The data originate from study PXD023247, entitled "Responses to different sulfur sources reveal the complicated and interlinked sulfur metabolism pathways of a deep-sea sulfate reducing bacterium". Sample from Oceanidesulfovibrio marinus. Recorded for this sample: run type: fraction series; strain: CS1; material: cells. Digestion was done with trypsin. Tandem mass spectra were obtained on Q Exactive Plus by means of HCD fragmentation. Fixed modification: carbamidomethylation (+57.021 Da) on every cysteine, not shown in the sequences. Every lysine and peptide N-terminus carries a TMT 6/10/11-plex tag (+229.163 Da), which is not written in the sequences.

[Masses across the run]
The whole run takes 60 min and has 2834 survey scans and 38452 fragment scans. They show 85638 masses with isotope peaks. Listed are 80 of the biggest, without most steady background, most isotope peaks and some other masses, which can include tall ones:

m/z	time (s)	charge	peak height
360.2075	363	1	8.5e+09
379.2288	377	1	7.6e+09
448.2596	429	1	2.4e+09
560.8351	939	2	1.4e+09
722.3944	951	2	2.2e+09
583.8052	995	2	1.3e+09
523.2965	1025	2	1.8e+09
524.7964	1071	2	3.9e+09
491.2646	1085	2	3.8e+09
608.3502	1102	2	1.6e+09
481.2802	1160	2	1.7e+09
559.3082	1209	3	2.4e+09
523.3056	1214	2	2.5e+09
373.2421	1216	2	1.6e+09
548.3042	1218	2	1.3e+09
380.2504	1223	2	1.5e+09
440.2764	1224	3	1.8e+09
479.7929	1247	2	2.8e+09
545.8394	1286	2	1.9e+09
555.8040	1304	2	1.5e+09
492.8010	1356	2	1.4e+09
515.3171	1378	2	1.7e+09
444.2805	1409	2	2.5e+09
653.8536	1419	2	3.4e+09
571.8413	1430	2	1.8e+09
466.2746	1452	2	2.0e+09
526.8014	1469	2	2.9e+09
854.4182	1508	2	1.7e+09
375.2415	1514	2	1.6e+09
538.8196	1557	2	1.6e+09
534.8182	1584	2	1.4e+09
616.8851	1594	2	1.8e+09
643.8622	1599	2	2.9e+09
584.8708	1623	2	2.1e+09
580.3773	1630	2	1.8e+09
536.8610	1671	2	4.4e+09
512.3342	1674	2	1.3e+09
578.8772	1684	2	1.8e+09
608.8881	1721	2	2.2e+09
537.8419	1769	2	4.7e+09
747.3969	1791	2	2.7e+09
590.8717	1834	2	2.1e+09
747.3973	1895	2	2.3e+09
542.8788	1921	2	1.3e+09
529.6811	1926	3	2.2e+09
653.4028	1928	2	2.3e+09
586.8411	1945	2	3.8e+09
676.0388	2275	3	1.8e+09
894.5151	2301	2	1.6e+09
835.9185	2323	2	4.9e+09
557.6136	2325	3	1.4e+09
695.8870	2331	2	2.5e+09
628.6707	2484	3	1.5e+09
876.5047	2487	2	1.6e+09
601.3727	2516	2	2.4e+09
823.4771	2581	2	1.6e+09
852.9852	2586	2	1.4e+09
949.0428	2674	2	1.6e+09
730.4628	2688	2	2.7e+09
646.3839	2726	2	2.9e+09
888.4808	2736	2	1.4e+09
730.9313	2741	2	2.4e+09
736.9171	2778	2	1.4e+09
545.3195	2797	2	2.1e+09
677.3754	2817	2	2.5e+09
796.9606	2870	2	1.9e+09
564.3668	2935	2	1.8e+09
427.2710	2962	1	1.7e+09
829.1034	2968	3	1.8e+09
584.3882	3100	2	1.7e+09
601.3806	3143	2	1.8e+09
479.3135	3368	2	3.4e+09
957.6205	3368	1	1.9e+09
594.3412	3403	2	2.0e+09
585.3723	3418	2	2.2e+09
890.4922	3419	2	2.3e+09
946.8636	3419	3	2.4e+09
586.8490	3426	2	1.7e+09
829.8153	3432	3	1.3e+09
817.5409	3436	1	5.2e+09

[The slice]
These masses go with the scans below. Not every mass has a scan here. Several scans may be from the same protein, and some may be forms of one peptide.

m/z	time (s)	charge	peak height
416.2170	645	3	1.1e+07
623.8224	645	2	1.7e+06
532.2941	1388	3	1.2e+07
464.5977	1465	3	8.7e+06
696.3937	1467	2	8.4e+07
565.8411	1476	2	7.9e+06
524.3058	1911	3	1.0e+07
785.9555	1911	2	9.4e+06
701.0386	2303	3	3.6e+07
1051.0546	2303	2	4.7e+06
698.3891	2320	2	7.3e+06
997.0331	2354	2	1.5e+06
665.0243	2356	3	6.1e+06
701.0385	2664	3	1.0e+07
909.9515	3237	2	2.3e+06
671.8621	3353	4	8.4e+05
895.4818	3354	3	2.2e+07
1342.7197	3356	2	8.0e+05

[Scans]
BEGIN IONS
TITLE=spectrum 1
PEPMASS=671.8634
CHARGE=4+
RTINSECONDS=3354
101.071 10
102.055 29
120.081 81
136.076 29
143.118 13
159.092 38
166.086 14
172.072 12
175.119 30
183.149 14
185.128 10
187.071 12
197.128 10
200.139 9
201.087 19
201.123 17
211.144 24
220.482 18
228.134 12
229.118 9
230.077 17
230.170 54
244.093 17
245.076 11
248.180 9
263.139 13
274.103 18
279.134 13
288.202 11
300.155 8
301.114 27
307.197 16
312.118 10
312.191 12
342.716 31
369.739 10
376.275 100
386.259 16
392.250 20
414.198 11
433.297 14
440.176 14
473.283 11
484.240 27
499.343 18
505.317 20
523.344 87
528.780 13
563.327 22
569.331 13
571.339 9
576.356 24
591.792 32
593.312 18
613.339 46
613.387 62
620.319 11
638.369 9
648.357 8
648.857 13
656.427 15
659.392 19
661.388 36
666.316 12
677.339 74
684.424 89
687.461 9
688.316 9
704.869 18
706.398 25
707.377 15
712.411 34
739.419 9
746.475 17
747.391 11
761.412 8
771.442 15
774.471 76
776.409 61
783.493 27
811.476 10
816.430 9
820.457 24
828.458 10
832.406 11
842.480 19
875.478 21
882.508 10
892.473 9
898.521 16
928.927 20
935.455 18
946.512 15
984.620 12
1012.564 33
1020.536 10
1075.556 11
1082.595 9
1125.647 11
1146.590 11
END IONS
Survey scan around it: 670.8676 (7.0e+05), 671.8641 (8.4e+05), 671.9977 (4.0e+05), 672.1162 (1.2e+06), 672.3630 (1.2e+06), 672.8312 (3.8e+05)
Rank 1: GVLNAVDNINGEIAEAVVGM[Oxidation]NAIR
Confidence: 0.99
Source protein: Enolase (eno, A0A6P1ZJP1)
Peak assignments:
m/z 102.055: imm E
m/z 175.119: y1+
m/z 230.170: tag ion
m/z 288.202: y2+
m/z 300.155: int. GEI
m/z 301.114: int. NGE
m/z 386.259: b2+
m/z 414.198: int. INGE
m/z 473.283: y4+
m/z 499.343: b3+
m/z 613.339: y6-CH4SO+
m/z 613.387: b4+
m/z 620.319: y5+
m/z 656.427: a5+
m/z 677.339: y6+
m/z 684.424: b5+
m/z 712.411: y7-CH4SO+
m/z 776.409: y7+
m/z 783.493: b6+
m/z 811.476: y8-CH4SO+
m/z 875.478: y8+
m/z 898.521: b7+
m/z 946.512: y9+
m/z 1012.564: b8+
m/z 1075.556: y10+
m/z 1082.595: y11-CH4SO+
m/z 1125.647: b9+
m/z 1146.590: y11+

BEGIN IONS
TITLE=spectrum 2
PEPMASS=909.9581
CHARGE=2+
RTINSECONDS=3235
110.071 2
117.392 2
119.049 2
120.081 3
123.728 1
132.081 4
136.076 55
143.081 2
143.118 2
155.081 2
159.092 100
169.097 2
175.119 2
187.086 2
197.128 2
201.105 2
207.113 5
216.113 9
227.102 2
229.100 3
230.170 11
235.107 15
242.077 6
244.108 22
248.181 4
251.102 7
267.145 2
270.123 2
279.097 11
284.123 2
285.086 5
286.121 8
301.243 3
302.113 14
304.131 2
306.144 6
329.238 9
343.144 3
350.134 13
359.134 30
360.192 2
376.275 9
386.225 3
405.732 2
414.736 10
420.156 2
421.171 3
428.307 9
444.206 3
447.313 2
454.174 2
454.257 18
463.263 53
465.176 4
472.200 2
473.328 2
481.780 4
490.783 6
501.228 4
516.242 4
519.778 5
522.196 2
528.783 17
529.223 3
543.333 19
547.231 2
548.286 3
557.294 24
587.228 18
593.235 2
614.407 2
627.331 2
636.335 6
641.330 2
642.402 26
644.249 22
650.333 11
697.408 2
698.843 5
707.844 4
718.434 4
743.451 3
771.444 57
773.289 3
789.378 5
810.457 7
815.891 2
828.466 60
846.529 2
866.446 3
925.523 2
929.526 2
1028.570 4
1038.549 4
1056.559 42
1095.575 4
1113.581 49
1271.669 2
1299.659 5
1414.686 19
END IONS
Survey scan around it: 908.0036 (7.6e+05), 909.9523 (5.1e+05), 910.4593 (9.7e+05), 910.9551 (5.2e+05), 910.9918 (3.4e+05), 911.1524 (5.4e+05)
Rank 1: no reliable match

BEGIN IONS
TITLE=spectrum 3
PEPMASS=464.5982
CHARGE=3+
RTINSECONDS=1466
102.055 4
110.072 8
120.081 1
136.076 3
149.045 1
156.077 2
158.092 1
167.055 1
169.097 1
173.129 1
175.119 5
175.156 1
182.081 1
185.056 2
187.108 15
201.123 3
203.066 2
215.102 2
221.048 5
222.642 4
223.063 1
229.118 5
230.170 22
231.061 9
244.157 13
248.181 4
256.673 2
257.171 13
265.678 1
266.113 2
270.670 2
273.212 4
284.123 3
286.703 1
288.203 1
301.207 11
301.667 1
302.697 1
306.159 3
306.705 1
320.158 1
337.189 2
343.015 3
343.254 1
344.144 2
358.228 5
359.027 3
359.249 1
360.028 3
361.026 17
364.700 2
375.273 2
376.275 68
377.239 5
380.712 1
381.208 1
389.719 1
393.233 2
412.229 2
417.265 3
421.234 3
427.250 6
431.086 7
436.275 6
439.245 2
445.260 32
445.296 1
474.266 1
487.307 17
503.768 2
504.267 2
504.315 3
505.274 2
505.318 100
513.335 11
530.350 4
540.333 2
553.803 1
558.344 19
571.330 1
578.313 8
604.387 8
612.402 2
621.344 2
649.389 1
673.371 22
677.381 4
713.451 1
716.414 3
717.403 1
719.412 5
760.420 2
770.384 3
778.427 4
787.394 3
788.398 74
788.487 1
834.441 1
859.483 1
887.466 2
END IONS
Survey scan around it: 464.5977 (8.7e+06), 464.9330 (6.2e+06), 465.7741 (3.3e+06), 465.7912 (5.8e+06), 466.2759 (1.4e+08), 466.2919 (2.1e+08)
Rank 1: AGSLDDVEK
Confidence: 0.99
Source protein: Leucine-binding protein domain-containing protein (DQK91_05260, A0A6P1ZKE0)
Peak assignments:
m/z 102.055: imm E
m/z 173.129: int. SL-CO
m/z 187.108: int. DV-CO
m/z 201.123: int. SL
m/z 203.066: int. DD-CO
m/z 215.102: int. DV
m/z 229.118: int. LD
m/z 230.170: tag ion
m/z 231.061: int. DD
m/z 244.157: y2-H2O++
m/z 273.212: a1+
m/z 301.207: b1+
m/z 302.697: y3++
m/z 344.144: int. LDD
m/z 358.228: b2+
m/z 359.249: y1-NH3+
m/z 376.275: y1+
m/z 417.265: a3+
m/z 427.250: b3-H2O+
m/z 445.260: b3+
m/z 474.266: y6++
m/z 487.307: y2-H2O+
m/z 505.318: y2+
m/z 530.350: a4+
m/z 540.333: b4-H2O+
m/z 558.344: b4+
m/z 604.387: y3+
m/z 673.371: b5+
m/z 719.412: y4+
m/z 770.384: b6-H2O+
m/z 788.398: b6+
m/z 834.441: y5+
m/z 887.466: b7+
Another precursor seems to contribute: FSNVTVHK (3+), giving y2+ 513.335, b3+ 578.313, y3+ 612.402, b4+ 677.381, y4+ 713.451, b5+ 778.427

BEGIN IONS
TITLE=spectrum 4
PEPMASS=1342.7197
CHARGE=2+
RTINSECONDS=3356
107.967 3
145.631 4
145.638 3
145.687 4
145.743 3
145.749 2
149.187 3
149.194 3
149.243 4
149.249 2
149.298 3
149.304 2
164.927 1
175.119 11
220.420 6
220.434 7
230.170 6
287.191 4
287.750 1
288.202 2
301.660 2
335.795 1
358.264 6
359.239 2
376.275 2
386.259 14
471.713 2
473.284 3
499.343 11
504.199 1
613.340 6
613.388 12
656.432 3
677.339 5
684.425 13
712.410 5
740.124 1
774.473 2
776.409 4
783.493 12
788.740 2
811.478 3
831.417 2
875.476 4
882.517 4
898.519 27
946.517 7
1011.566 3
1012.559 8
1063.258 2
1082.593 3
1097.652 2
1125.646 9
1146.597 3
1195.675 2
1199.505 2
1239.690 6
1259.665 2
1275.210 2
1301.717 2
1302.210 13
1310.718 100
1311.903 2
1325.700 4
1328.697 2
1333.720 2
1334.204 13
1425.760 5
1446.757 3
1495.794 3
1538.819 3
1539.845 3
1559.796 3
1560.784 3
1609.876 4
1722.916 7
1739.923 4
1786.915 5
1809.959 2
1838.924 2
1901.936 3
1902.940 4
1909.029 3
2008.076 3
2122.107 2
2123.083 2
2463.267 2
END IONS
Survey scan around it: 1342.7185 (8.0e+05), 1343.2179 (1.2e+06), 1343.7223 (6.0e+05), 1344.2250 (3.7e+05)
Same neutral mass as scan 1, at another charge and at about the same time. Shared peaks include scan 1's y1+, y2+, y4+, y6+, y7+, y8+, y9+ and y11+.
Rank 1: GVLNAVDNINGEIAEAVVGM[Oxidation]NAIR
Confidence: 0.99
Source protein: Enolase (eno, A0A6P1ZJP1)
Peak assignments:
m/z 175.119: y1+
m/z 230.170: tag ion
m/z 287.191: b1+
m/z 288.202: y2+
m/z 358.264: a2+
m/z 359.239: y3+
m/z 386.259: b2+
m/z 473.284: y4+
m/z 499.343: b3+
m/z 613.340: y6-CH4SO+
m/z 613.388: b4+
m/z 656.432: a5+
m/z 677.339: y6+
m/z 684.425: b5+
m/z 712.410: y7-CH4SO+
m/z 776.409: y7+
m/z 783.493: b6+
m/z 811.478: y8-CH4SO+
m/z 875.476: y8+
m/z 882.517: y9-CH4SO+
m/z 898.519: b7+
m/z 946.517: y9+
m/z 1012.559: b8+
m/z 1082.593: y11-CH4SO+
m/z 1097.652: a9+
m/z 1125.646: b9+
m/z 1146.597: y11+
m/z 1195.675: y12-CH4SO+
m/z 1239.690: b10+
m/z 1259.665: y12+
m/z 1310.718: parent-CH4SO++
m/z 1333.720: parent-H2O++
m/z 1334.204: parent-NH3++
m/z 1425.760: b12+
m/z 1495.794: y15-CH4SO+
m/z 1538.819: b13+
m/z 1559.796: y15+
m/z 1609.876: b14+
m/z 1722.916: y17-CH4SO+
m/z 1786.915: y17+
m/z 1809.959: b16+
m/z 1901.936: y18+
m/z 1902.940: y18+ M+1
m/z 1909.029: b17+
m/z 2008.076: b18+

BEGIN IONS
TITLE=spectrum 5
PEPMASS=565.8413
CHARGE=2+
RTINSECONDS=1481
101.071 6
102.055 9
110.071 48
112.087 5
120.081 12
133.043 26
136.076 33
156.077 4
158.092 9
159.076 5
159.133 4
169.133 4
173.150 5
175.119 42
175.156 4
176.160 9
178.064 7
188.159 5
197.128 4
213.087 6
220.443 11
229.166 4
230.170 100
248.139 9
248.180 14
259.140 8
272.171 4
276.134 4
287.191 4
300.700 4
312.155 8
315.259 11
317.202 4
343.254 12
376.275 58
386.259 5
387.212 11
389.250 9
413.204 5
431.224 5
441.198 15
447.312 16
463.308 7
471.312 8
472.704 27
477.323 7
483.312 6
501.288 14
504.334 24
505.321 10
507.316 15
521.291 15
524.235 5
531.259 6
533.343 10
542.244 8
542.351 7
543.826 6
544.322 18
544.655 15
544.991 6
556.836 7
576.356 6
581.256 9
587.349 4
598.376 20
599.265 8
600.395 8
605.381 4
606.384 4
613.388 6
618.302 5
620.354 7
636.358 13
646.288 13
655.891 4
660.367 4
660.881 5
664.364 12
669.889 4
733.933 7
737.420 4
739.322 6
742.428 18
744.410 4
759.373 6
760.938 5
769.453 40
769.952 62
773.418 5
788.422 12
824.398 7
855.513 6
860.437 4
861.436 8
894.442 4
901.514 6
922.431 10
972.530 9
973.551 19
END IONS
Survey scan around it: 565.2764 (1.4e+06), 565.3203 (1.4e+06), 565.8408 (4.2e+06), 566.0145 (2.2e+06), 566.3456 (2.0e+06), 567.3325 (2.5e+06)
Rank 1: IQAAELTR
Confidence: 0.90
Source protein: HAMP domain-containing protein (DQK91_03155, A0A6P1ZKQ8)
Peak assignments:
m/z 101.071: imm Q
m/z 102.055: imm E
m/z 112.087: imm R-NH3
m/z 158.092: y1-NH3+
m/z 175.119: y1+
m/z 230.170: tag ion
m/z 259.140: y2-NH3+
m/z 315.259: a1+
m/z 343.254: b1+
m/z 389.250: y3+
m/z 471.312: b2+
m/z 542.351: b3+
m/z 556.836: parent-H2O++
m/z 613.388: b4+
m/z 660.367: y6+
m/z 742.428: b5+
m/z 788.422: y7+
m/z 855.513: b6+

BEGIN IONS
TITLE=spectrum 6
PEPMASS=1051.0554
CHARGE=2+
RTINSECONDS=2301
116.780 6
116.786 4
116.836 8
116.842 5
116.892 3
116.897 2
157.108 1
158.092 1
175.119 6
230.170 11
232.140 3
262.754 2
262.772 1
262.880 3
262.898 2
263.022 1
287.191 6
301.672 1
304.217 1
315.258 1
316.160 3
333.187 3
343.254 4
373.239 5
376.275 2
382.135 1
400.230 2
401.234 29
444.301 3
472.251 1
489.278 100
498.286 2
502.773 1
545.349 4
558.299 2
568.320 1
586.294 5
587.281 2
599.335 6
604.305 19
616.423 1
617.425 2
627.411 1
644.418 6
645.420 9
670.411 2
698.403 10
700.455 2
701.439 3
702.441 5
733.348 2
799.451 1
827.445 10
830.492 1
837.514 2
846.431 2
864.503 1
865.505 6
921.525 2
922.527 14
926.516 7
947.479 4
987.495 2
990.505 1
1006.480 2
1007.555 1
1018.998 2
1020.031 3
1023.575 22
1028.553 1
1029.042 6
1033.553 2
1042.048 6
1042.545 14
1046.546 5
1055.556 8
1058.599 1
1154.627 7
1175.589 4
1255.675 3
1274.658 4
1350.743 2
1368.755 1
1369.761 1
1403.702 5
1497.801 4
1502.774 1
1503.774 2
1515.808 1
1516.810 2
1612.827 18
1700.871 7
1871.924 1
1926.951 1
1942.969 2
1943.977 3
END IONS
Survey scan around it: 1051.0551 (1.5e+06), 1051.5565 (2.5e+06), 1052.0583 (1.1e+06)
Rank 1: GNPTVEVEVTLEN[Deamidated]GVTGR
Confidence: 0.99
Source protein: Enolase (eno, A0A6P1ZJP1)
Peak assignments:
m/z 157.108: y1-H2O+
m/z 158.092: y1-NH3+
m/z 175.119: y1+
m/z 230.170: tag ion
m/z 232.140: y2+
m/z 287.191: b1+
m/z 316.160: y3-NH3+
m/z 333.187: y3+
m/z 373.239: a2+
m/z 401.234: b2+
m/z 472.251: y5-NH3+
m/z 489.278: y5+
m/z 498.286: b3+
m/z 586.294: y6-H2O+
m/z 587.281: y6-NH3+
m/z 599.335: b4+
m/z 604.305: y6+
m/z 670.411: a5+
m/z 698.403: b5+
m/z 733.348: y7+
m/z 799.451: a6+
m/z 827.445: b6+
m/z 846.431: y8+
m/z 926.516: b7+
m/z 947.479: y9+
m/z 1042.048: parent-H2O++
m/z 1042.545: parent-NH3++
m/z 1046.546: y10+
m/z 1055.556: b8+
m/z 1154.627: b9+
m/z 1175.589: y11+
m/z 1255.675: b10+
m/z 1274.658: y12+
m/z 1350.743: b11-H2O+
m/z 1368.755: b11+
m/z 1369.761: b11+ M+1
m/z 1403.702: y13+
m/z 1497.801: b12+
m/z 1502.774: y14+
m/z 1503.774: y14+ M+1
m/z 1612.827: b13+
m/z 1700.871: y16+

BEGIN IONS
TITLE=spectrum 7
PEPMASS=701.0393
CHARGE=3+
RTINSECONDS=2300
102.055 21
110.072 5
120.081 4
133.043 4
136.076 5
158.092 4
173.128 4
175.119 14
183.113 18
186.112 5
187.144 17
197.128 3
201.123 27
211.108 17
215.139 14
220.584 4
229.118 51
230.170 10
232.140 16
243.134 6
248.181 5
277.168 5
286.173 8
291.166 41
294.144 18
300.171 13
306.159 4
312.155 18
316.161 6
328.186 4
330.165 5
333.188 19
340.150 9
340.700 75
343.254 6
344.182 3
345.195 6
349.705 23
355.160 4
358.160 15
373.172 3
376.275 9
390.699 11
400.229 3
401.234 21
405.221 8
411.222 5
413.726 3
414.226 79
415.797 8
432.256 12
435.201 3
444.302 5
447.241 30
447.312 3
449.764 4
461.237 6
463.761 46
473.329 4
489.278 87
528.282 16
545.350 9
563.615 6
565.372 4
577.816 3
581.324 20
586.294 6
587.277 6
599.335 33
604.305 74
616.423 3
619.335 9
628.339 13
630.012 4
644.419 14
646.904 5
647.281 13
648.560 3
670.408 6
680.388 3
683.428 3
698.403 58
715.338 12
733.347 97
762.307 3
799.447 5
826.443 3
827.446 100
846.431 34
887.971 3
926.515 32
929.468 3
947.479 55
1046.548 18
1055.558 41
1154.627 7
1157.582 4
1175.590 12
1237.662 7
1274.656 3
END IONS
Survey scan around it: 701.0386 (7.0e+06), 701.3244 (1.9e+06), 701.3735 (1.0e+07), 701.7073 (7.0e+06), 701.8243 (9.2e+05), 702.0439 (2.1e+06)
The same neutral mass as scan 6, at another charge and at about the same time. The peaks in common include that scan's y5+, y6+, y7+, y8+, y9+, y10+, y11+ and y12+.
Rank 1: GNPTVEVEVTLEN[Deamidated]GVTGR
Confidence: 0.99
Source protein: Enolase (eno, A0A6P1ZJP1)
Peak assignments:
m/z 102.055: imm E
m/z 158.092: y1-NH3+
m/z 173.128: int. TV-CO
m/z 175.119: y1+
m/z 183.113: int. TV-H2O
m/z 187.144: int. TL-CO
m/z 197.128: int. TL-H2O
m/z 201.123: int. TV
m/z 211.108: int. VE-H2O
m/z 215.139: int. TL
m/z 229.118: int. VE
m/z 230.170: tag ion
m/z 232.140: y2+
m/z 243.134: int. LE
m/z 294.144: y6-NH3++
m/z 312.155: int. TVE-H2O
m/z 316.161: y3-NH3+
m/z 328.186: int. VEV
m/z 330.165: int. TVE
m/z 333.188: y3+
m/z 340.150: int. EVE-H2O
m/z 344.182: int. TLE
m/z 358.160: int. EVE
m/z 373.172: int. N[Deamidated]GVT
m/z 401.234: b2+
m/z 432.256: y4+
m/z 489.278: y5+
m/z 581.324: b4-H2O+
m/z 586.294: y6-H2O+
m/z 587.277: y6-NH3+
m/z 599.335: b4+
m/z 604.305: y6+
m/z 670.408: a5+
m/z 680.388: b5-H2O+
m/z 698.403: b5+
m/z 715.338: y7-H2O+
m/z 733.347: y7+
m/z 799.447: a6+
m/z 827.446: b6+
m/z 846.431: y8+
m/z 926.515: b7+
m/z 929.468: y9-H2O+
m/z 947.479: y9+
m/z 1046.548: y10+
m/z 1055.558: b8+
m/z 1154.627: b9+
m/z 1157.582: y11-H2O+
m/z 1175.590: y11+
m/z 1237.662: b10-H2O+
m/z 1274.656: y12+

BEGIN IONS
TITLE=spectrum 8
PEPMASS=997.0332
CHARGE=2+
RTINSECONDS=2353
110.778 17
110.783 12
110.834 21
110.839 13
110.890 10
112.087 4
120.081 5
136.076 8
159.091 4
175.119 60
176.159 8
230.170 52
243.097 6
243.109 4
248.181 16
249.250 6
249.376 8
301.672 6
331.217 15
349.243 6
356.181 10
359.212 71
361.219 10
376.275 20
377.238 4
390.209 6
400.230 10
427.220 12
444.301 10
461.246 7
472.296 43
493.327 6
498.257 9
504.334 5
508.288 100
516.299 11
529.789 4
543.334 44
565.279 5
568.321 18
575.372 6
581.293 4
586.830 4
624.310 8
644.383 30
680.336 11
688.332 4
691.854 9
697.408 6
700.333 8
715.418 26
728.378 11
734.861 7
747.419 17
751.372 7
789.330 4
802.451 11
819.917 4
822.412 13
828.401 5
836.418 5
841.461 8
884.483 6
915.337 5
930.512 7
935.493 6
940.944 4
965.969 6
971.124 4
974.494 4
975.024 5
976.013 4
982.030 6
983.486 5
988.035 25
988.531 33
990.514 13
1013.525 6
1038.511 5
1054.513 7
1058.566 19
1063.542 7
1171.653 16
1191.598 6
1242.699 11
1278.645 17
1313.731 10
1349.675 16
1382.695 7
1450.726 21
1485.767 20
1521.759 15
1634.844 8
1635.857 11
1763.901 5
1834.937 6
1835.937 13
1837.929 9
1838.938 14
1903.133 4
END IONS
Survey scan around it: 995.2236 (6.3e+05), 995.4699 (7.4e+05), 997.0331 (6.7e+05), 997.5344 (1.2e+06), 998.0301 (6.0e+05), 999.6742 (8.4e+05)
Rank 1: ELATASQQLAAGDFSVR
Confidence: 0.99
Source protein: HAMP domain-containing protein (DQK91_03155, A0A6P1ZKQ8)
Peak assignments:
m/z 112.087: imm R-NH3
m/z 120.081: imm F
m/z 175.119: y1+
m/z 230.170: tag ion
m/z 331.217: a1+
m/z 359.212: b1+
m/z 361.219: y3+
m/z 444.301: a2+
m/z 472.296: b2+
m/z 508.288: y4+
m/z 543.334: b3+
m/z 644.383: b4+
m/z 680.336: y6+
m/z 697.408: b5-H2O+
m/z 715.418: b5+
m/z 751.372: y7+
m/z 802.451: b6+
m/z 822.412: y8+
m/z 930.512: b7+
m/z 935.493: y9+
m/z 988.035: parent-H2O++
m/z 988.531: parent-H2O++ M+1
m/z 1058.566: b8+
m/z 1063.542: y10+
m/z 1171.653: b9+
m/z 1242.699: b10+
m/z 1278.645: y12+
m/z 1313.731: b11+
m/z 1349.675: y13+
m/z 1450.726: y14+
m/z 1485.767: b13+
m/z 1521.759: y15+
m/z 1634.844: y16+
m/z 1635.857: y16+ M+1

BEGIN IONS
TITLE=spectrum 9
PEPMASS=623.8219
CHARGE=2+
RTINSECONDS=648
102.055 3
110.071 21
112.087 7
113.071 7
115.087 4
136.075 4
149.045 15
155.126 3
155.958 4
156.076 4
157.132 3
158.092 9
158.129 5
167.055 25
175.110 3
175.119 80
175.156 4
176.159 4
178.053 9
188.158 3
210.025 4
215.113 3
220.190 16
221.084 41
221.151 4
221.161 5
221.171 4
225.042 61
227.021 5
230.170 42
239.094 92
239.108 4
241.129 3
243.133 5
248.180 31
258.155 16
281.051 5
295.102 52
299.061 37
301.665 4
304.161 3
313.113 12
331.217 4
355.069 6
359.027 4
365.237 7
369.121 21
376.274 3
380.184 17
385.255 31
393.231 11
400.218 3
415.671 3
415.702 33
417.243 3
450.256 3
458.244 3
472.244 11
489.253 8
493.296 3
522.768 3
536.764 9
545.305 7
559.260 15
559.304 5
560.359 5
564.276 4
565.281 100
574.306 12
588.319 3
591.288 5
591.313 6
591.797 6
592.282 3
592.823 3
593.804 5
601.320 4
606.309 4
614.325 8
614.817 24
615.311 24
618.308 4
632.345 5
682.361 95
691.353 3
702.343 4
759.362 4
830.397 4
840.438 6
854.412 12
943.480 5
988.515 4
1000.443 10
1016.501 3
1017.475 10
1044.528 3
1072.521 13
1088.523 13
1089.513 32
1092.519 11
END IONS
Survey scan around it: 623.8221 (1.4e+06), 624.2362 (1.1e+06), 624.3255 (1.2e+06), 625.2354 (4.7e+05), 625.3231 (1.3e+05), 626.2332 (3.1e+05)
Rank 1: YGDHGALER
Confidence: 0.99
Source protein: Leucine-binding protein domain-containing protein (DQK91_05260, A0A6P1ZKE0)
Peak assignments:
m/z 102.055: imm E
m/z 110.071: imm H
m/z 112.087: imm R-NH3
m/z 136.075: imm Y
m/z 158.092: y1-NH3+
m/z 175.119: y1+
m/z 230.170: tag ion
m/z 304.161: y2+
m/z 365.237: a1+
m/z 380.184: b5++
m/z 393.231: b1+
m/z 400.218: y3-NH3+
m/z 415.702: b6++
m/z 417.243: y3+
m/z 450.256: b2+
m/z 472.244: b7++
m/z 536.764: b8++
m/z 545.305: y5+
m/z 565.281: b3+
m/z 614.817: parent-H2O++
m/z 615.311: parent-NH3++
m/z 682.361: y6+
m/z 702.343: b4+
m/z 759.362: b5+
m/z 830.397: b6+
m/z 854.412: y8+
m/z 943.480: b7+
m/z 1044.528: a8+
m/z 1072.521: b8+

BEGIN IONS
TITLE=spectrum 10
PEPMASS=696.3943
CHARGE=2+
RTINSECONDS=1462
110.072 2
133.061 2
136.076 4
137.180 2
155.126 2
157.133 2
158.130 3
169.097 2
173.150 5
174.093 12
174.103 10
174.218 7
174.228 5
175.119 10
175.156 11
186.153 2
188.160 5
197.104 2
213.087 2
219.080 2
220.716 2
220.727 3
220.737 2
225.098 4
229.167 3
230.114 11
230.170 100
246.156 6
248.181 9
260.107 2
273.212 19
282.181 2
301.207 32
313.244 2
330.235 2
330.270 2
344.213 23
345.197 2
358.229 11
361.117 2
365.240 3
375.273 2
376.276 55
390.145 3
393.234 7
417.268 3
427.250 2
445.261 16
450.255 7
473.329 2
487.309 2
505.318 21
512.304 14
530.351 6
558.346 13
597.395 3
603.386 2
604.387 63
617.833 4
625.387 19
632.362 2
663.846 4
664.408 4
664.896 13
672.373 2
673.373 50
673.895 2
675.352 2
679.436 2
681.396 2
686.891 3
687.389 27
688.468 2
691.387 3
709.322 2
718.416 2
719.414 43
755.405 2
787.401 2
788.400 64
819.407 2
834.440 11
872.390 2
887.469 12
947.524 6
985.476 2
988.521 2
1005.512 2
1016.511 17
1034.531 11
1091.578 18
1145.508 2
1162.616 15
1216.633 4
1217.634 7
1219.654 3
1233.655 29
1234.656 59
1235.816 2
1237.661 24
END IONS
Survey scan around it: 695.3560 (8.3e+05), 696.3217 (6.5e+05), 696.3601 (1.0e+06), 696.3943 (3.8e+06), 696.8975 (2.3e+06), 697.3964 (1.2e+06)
Same neutral mass as scan 3, in a different charge state and at about the same time. The peaks in common include scan 3's b5+, b6+, b7+, y1+, y2+, y3+, y4+ and y5+.
Rank 1: AGSLDDVEK
Confidence: 0.99
Source protein: Leucine-binding protein domain-containing protein (DQK91_05260, A0A6P1ZKE0)
Peak assignments:
m/z 230.170: tag ion
m/z 273.212: a1+
m/z 301.207: b1+
m/z 330.235: a2+
m/z 358.229: b2+
m/z 376.276: y1+
m/z 417.268: a3+
m/z 427.250: b3-H2O+
m/z 445.261: b3+
m/z 487.309: y2-H2O+
m/z 505.318: y2+
m/z 530.351: a4+
m/z 558.346: b4+
m/z 604.387: y3+
m/z 673.373: b5+
m/z 687.389: parent-H2O++
m/z 719.414: y4+
m/z 788.400: b6+
m/z 834.440: y5+
m/z 887.469: b7+
m/z 947.524: y6+
m/z 988.521: a8+
m/z 1016.511: b8+
m/z 1091.578: y8+

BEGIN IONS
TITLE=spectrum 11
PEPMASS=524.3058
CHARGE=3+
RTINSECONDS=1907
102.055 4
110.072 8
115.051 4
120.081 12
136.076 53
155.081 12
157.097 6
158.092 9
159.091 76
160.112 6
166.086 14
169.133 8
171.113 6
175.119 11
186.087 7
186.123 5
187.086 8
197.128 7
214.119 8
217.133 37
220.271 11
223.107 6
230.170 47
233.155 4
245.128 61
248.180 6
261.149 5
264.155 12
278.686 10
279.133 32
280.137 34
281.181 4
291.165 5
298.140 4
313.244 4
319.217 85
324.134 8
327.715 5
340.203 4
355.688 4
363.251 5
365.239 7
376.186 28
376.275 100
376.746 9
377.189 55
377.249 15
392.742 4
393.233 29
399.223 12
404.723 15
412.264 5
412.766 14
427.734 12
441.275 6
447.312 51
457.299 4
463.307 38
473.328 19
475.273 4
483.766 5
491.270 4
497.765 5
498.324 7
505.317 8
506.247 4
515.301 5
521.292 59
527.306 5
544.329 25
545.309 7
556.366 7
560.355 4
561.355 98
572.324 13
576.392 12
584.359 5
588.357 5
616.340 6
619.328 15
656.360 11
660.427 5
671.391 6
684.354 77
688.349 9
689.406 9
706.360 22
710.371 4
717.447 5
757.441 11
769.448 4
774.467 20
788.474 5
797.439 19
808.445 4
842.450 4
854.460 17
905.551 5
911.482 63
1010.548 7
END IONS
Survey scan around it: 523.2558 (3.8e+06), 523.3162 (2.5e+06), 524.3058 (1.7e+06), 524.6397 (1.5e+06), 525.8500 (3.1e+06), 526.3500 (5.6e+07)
Rank 1: YQYLGGVNAK
Confidence: 0.99
Source protein: Enolase (eno, A0A6P1ZJP1)
Peak assignments:
m/z 136.076: imm Y
m/z 214.119: int. GGV
m/z 230.170: tag ion
m/z 281.181: y3++
m/z 365.239: a1+
m/z 376.275: y1+
m/z 393.233: b1+
m/z 447.312: y2+
m/z 521.292: b2+
m/z 544.329: y3-NH3+
m/z 561.355: y3+
m/z 656.360: a3+
m/z 660.427: y4+
m/z 684.354: b3+
m/z 717.447: y5+
m/z 757.441: y6-NH3+
m/z 769.448: a4+
m/z 774.467: y6+
m/z 797.439: b4+
m/z 854.460: b5+
m/z 911.482: b6+
m/z 1010.548: b7+

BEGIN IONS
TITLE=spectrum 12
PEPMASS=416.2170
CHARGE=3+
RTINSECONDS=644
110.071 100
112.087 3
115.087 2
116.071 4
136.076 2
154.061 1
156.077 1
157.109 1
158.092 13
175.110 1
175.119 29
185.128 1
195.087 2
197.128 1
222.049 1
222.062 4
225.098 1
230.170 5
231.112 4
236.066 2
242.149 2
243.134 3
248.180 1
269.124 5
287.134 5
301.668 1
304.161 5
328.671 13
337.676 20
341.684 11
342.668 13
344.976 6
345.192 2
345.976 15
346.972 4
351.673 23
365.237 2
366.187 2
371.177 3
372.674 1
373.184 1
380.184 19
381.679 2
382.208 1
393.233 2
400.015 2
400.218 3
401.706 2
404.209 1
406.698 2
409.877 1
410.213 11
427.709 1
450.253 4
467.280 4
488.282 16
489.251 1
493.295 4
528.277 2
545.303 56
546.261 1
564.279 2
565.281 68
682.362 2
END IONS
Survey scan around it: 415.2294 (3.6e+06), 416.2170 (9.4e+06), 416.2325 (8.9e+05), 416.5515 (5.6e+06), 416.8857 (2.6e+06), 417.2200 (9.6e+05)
Same neutral mass as scan 9, in a different charge state and at about the same time. Shared peaks include that scan's b1+, b2+, b3+, b5++, y1+, y2+, y5+ and y6+.
Rank 1: YGDHGALER
Confidence: 0.99
Source protein: Leucine-binding protein domain-containing protein (DQK91_05260, A0A6P1ZKE0)
Peak assignments:
m/z 110.071: imm H
m/z 112.087: imm R-NH3
m/z 136.076: imm Y
m/z 157.109: y1-H2O+
m/z 158.092: y1-NH3+
m/z 175.119: y1+
m/z 185.128: int. AL
m/z 195.087: int. HG
m/z 230.170: tag ion
m/z 242.149: int. GAL
m/z 243.134: int. LE
m/z 287.134: y2-NH3+
m/z 304.161: y2+
m/z 341.684: y6++
m/z 342.668: b4-H2O++
m/z 351.673: b4++
m/z 365.237: a1+
m/z 371.177: b5-H2O++
m/z 380.184: b5++
m/z 393.233: b1+
m/z 400.218: y3-NH3+
m/z 406.698: b6-H2O++
m/z 410.213: parent-H2O+++
m/z 427.709: y8++
m/z 450.253: b2+
m/z 488.282: y4+
m/z 528.277: y5-NH3+
m/z 545.303: y5+
m/z 565.281: b3+
m/z 682.362: y6+

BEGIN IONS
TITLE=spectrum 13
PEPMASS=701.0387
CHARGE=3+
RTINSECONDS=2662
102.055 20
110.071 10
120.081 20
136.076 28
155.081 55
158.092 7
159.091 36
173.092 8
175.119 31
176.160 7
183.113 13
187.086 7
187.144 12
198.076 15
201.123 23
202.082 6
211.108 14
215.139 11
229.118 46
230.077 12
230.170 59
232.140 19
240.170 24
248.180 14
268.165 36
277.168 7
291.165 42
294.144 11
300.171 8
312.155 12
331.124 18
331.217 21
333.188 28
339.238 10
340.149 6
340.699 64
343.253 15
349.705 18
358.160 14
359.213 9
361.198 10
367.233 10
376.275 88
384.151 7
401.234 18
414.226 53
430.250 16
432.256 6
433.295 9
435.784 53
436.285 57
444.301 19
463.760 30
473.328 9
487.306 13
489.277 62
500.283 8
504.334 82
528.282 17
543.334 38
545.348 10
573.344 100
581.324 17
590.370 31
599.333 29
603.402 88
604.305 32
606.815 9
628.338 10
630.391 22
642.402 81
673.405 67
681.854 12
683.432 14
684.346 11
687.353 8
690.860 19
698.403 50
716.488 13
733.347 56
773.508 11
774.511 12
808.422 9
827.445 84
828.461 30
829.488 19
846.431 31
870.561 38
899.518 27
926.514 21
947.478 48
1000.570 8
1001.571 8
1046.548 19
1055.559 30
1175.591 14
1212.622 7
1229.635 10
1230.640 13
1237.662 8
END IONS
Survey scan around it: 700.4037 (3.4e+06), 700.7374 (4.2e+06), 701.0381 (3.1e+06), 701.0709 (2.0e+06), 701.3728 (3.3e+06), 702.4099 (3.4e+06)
Same precursor as scan 7, but 6 min later. Shared peaks include scan 7's y4+, y5+, y6+, y7+, y8+, y9+, y10+ and y11+.
Rank 1: GNPTVEVEVTLEN[Deamidated]GVTGR
Confidence: 0.99
Source protein: Enolase (eno, A0A6P1ZJP1)
Peak assignments:
m/z 102.055: imm E
m/z 158.092: y1-NH3+
m/z 175.119: y1+
m/z 230.170: tag ion
m/z 232.140: y2+
m/z 294.144: y6-NH3++
m/z 333.188: y3+
m/z 340.149: int. EVE-H2O
m/z 358.160: int. EVE
m/z 401.234: b2+
m/z 432.256: y4+
m/z 489.277: y5+
m/z 581.324: b4-H2O+
m/z 599.333: b4+
m/z 604.305: y6+
m/z 698.403: b5+
m/z 733.347: y7+
m/z 827.445: b6+
m/z 846.431: y8+
m/z 926.514: b7+
m/z 947.478: y9+
m/z 1046.548: y10+
m/z 1055.559: b8+
m/z 1175.591: y11+
m/z 1237.662: b10-H2O+

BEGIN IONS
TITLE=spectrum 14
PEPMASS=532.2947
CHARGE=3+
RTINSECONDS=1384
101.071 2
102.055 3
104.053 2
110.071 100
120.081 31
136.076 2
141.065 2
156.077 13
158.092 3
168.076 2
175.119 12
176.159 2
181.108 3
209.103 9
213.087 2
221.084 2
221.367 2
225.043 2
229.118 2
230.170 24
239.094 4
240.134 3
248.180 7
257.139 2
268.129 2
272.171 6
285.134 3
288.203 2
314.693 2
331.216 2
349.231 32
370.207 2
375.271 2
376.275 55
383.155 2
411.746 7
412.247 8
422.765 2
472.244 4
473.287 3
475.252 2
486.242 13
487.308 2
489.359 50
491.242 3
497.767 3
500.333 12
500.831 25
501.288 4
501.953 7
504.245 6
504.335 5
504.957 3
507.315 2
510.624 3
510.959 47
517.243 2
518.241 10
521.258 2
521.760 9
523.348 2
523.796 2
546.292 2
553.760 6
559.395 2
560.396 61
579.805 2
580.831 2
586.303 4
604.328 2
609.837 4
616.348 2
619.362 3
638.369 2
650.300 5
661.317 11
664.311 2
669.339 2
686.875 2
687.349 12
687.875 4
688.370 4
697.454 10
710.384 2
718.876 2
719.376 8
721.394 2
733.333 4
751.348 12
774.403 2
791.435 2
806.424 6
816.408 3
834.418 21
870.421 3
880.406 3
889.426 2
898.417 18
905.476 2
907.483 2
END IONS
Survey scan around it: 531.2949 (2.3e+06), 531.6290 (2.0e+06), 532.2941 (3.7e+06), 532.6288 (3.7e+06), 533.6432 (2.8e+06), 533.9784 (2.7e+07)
Rank 1: M[Oxidation]GSETFHALK
Confidence: 0.99
Source protein: Enolase (eno, A0A6P1ZJP1)
Peak assignments:
m/z 102.055: imm E
m/z 104.053: imm M
m/z 110.071: imm H
m/z 120.081: imm F
m/z 181.108: int. HA-CO
m/z 209.103: int. HA
m/z 230.170: tag ion
m/z 257.139: int. FH-CO
m/z 285.134: int. FH
m/z 349.231: y4++
m/z 376.275: y1+
m/z 422.765: y5++
m/z 473.287: y6++
m/z 489.359: y2+
m/z 510.959: parent-CH4SO+++
m/z 518.241: b7++
m/z 521.258: b3+
m/z 553.760: b8++
m/z 560.396: y3+
m/z 586.303: b4-CH4SO+
m/z 609.837: y9++
m/z 650.300: b4+
m/z 687.349: b5-CH4SO+
m/z 697.454: y4+
m/z 733.333: b5-H2O+
m/z 751.348: b5+
m/z 834.418: b6-CH4SO+
m/z 870.421: a6+
m/z 880.406: b6-H2O+
m/z 898.417: b6+

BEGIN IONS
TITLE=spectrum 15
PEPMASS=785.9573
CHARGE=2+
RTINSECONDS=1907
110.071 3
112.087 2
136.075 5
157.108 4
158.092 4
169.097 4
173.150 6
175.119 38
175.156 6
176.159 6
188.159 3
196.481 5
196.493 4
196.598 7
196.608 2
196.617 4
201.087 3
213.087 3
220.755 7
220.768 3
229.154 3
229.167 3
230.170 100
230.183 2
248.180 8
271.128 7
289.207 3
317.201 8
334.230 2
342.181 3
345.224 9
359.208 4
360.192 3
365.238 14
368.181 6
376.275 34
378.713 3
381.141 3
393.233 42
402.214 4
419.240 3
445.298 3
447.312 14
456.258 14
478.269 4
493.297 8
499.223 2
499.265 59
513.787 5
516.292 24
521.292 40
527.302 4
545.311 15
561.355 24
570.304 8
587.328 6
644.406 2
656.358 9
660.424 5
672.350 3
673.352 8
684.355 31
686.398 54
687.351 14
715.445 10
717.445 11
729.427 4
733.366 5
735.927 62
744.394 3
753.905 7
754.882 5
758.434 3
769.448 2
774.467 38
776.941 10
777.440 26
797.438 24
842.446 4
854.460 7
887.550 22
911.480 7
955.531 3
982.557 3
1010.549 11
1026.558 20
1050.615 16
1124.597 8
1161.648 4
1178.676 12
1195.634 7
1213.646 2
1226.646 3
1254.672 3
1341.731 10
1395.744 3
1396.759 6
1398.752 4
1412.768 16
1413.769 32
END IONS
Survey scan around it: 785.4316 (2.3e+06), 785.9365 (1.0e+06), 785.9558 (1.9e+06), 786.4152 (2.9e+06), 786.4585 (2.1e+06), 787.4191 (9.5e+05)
Same neutral mass as scan 11, at another charge and at about the same time. Shared peaks include scan 11's b6+, b7+, y1+, y2+, y3+, y4+, y5+ and y6+.
Rank 1: YQYLGGVNAK
Confidence: 0.99
Source protein: Enolase (eno, A0A6P1ZJP1)
Peak assignments:
m/z 136.075: imm Y
m/z 230.170: tag ion
m/z 365.238: a1+
m/z 376.275: y1+
m/z 393.233: b1+
m/z 447.312: y2+
m/z 493.297: a2+
m/z 521.292: b2+
m/z 561.355: y3+
m/z 656.358: a3+
m/z 660.424: y4+
m/z 684.355: b3+
m/z 717.445: y5+
m/z 769.448: a4+
m/z 774.467: y6+
m/z 776.941: parent-H2O++
m/z 777.440: parent-NH3++
m/z 797.438: b4+
m/z 854.460: b5+
m/z 887.550: y7+
m/z 911.480: b6+
m/z 982.557: a7+
m/z 1010.549: b7+
m/z 1050.615: y8+
m/z 1124.597: b8+
m/z 1161.648: y9-NH3+
m/z 1178.676: y9+
m/z 1195.634: b9+

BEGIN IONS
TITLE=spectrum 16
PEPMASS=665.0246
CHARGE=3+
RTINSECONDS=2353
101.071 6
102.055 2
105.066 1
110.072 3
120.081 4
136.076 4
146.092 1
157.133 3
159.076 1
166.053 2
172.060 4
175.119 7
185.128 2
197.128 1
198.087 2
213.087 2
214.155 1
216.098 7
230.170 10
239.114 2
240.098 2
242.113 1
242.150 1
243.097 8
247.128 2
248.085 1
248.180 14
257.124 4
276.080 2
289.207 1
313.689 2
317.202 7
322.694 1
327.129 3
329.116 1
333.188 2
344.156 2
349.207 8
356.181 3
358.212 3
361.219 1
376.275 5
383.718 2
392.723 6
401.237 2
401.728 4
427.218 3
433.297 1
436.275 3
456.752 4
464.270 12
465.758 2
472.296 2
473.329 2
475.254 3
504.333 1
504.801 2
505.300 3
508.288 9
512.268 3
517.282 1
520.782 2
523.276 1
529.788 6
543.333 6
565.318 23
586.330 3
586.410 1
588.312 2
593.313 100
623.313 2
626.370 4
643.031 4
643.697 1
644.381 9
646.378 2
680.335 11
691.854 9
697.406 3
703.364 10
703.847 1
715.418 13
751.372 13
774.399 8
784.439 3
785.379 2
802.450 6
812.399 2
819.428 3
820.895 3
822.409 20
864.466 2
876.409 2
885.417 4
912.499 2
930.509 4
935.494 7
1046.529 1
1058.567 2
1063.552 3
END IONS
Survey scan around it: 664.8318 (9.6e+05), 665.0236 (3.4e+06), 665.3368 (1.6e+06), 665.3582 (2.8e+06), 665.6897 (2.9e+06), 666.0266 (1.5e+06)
The same neutral mass as scan 8, in a different charge state and at about the same time. Recurring here: that scan's y1+, y3+, y4+, y6+, y7+, y8+, y9+ and y10+.
Rank 1: ELATASQQLAAGDFSVR
Confidence: 0.99
Source protein: HAMP domain-containing protein (DQK91_03155, A0A6P1ZKQ8)
Peak assignments:
m/z 101.071: imm Q
m/z 102.055: imm E
m/z 120.081: imm F
m/z 175.119: y1+
m/z 230.170: tag ion
m/z 344.156: int. SQQ
m/z 361.219: y3+
m/z 472.296: b2+
m/z 508.288: y4+
m/z 523.276: y10-H2O++
m/z 543.333: b3+
m/z 623.313: y5+
m/z 626.370: b4-H2O+
m/z 644.381: b4+
m/z 680.335: y6+
m/z 697.406: b5-H2O+
m/z 715.418: b5+
m/z 751.372: y7+
m/z 784.439: b6-H2O+
m/z 802.450: b6+
m/z 822.409: y8+
m/z 912.499: b7-H2O+
m/z 930.509: b7+
m/z 935.494: y9+
m/z 1046.529: y10-NH3+
m/z 1058.567: b8+
m/z 1063.552: y10+

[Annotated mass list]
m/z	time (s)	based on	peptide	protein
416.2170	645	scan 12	YGDHGALER	Leucine-binding protein domain-containing protein (A0A6P1ZKE0)
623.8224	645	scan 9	YGDHGALER	Leucine-binding protein domain-containing protein (A0A6P1ZKE0)
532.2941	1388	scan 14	M[Oxidation]GSETFHALK	eno
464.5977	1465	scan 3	AGSLDDVEK	Leucine-binding protein domain-containing protein (A0A6P1ZKE0)
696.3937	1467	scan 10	AGSLDDVEK	Leucine-binding protein domain-containing protein (A0A6P1ZKE0)
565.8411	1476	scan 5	IQAAELTR	HAMP domain-containing protein (A0A6P1ZKQ8)
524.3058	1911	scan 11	YQYLGGVNAK	eno
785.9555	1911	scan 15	YQYLGGVNAK	eno
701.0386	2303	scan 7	GNPTVEVEVTLEN[Deamidated]GVTGR	eno
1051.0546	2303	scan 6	GNPTVEVEVTLEN[Deamidated]GVTGR	eno
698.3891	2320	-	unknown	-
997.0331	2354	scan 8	ELATASQQLAAGDFSVR	HAMP domain-containing protein (A0A6P1ZKQ8)
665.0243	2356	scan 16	ELATASQQLAAGDFSVR	HAMP domain-containing protein (A0A6P1ZKQ8)
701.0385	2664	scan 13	GNPTVEVEVTLEN[Deamidated]GVTGR	eno
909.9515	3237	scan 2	unknown	-
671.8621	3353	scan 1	GVLNAVDNINGEIAEAVVGM[Oxidation]NAIR	eno
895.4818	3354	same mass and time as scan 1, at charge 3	GVLNAVDNINGEIAEAVVGM[Oxidation]NAIR	eno
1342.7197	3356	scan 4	GVLNAVDNINGEIAEAVVGM[Oxidation]NAIR	eno

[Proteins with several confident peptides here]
- Scans 1, 4, 6, 7, 11, 13, 14 and 15: 4 peptides of Enolase (eno, A0A6P1ZJP1). These scans cover residues 17-34, 63-86, 131-140 and 181-190 of its 436 residues.
- Scans 3, 9, 10 and 12: 2 peptides of Leucine-binding protein domain-containing protein (DQK91_05260, A0A6P1ZKE0). These scans cover residues 68-76 and 350-358 of its 433 residues.
- Scans 5, 8 and 16: 2 peptides of HAMP domain-containing protein (DQK91_03155, A0A6P1ZKQ8). These scans cover residues 77-84 and 423-439 of its 727 residues.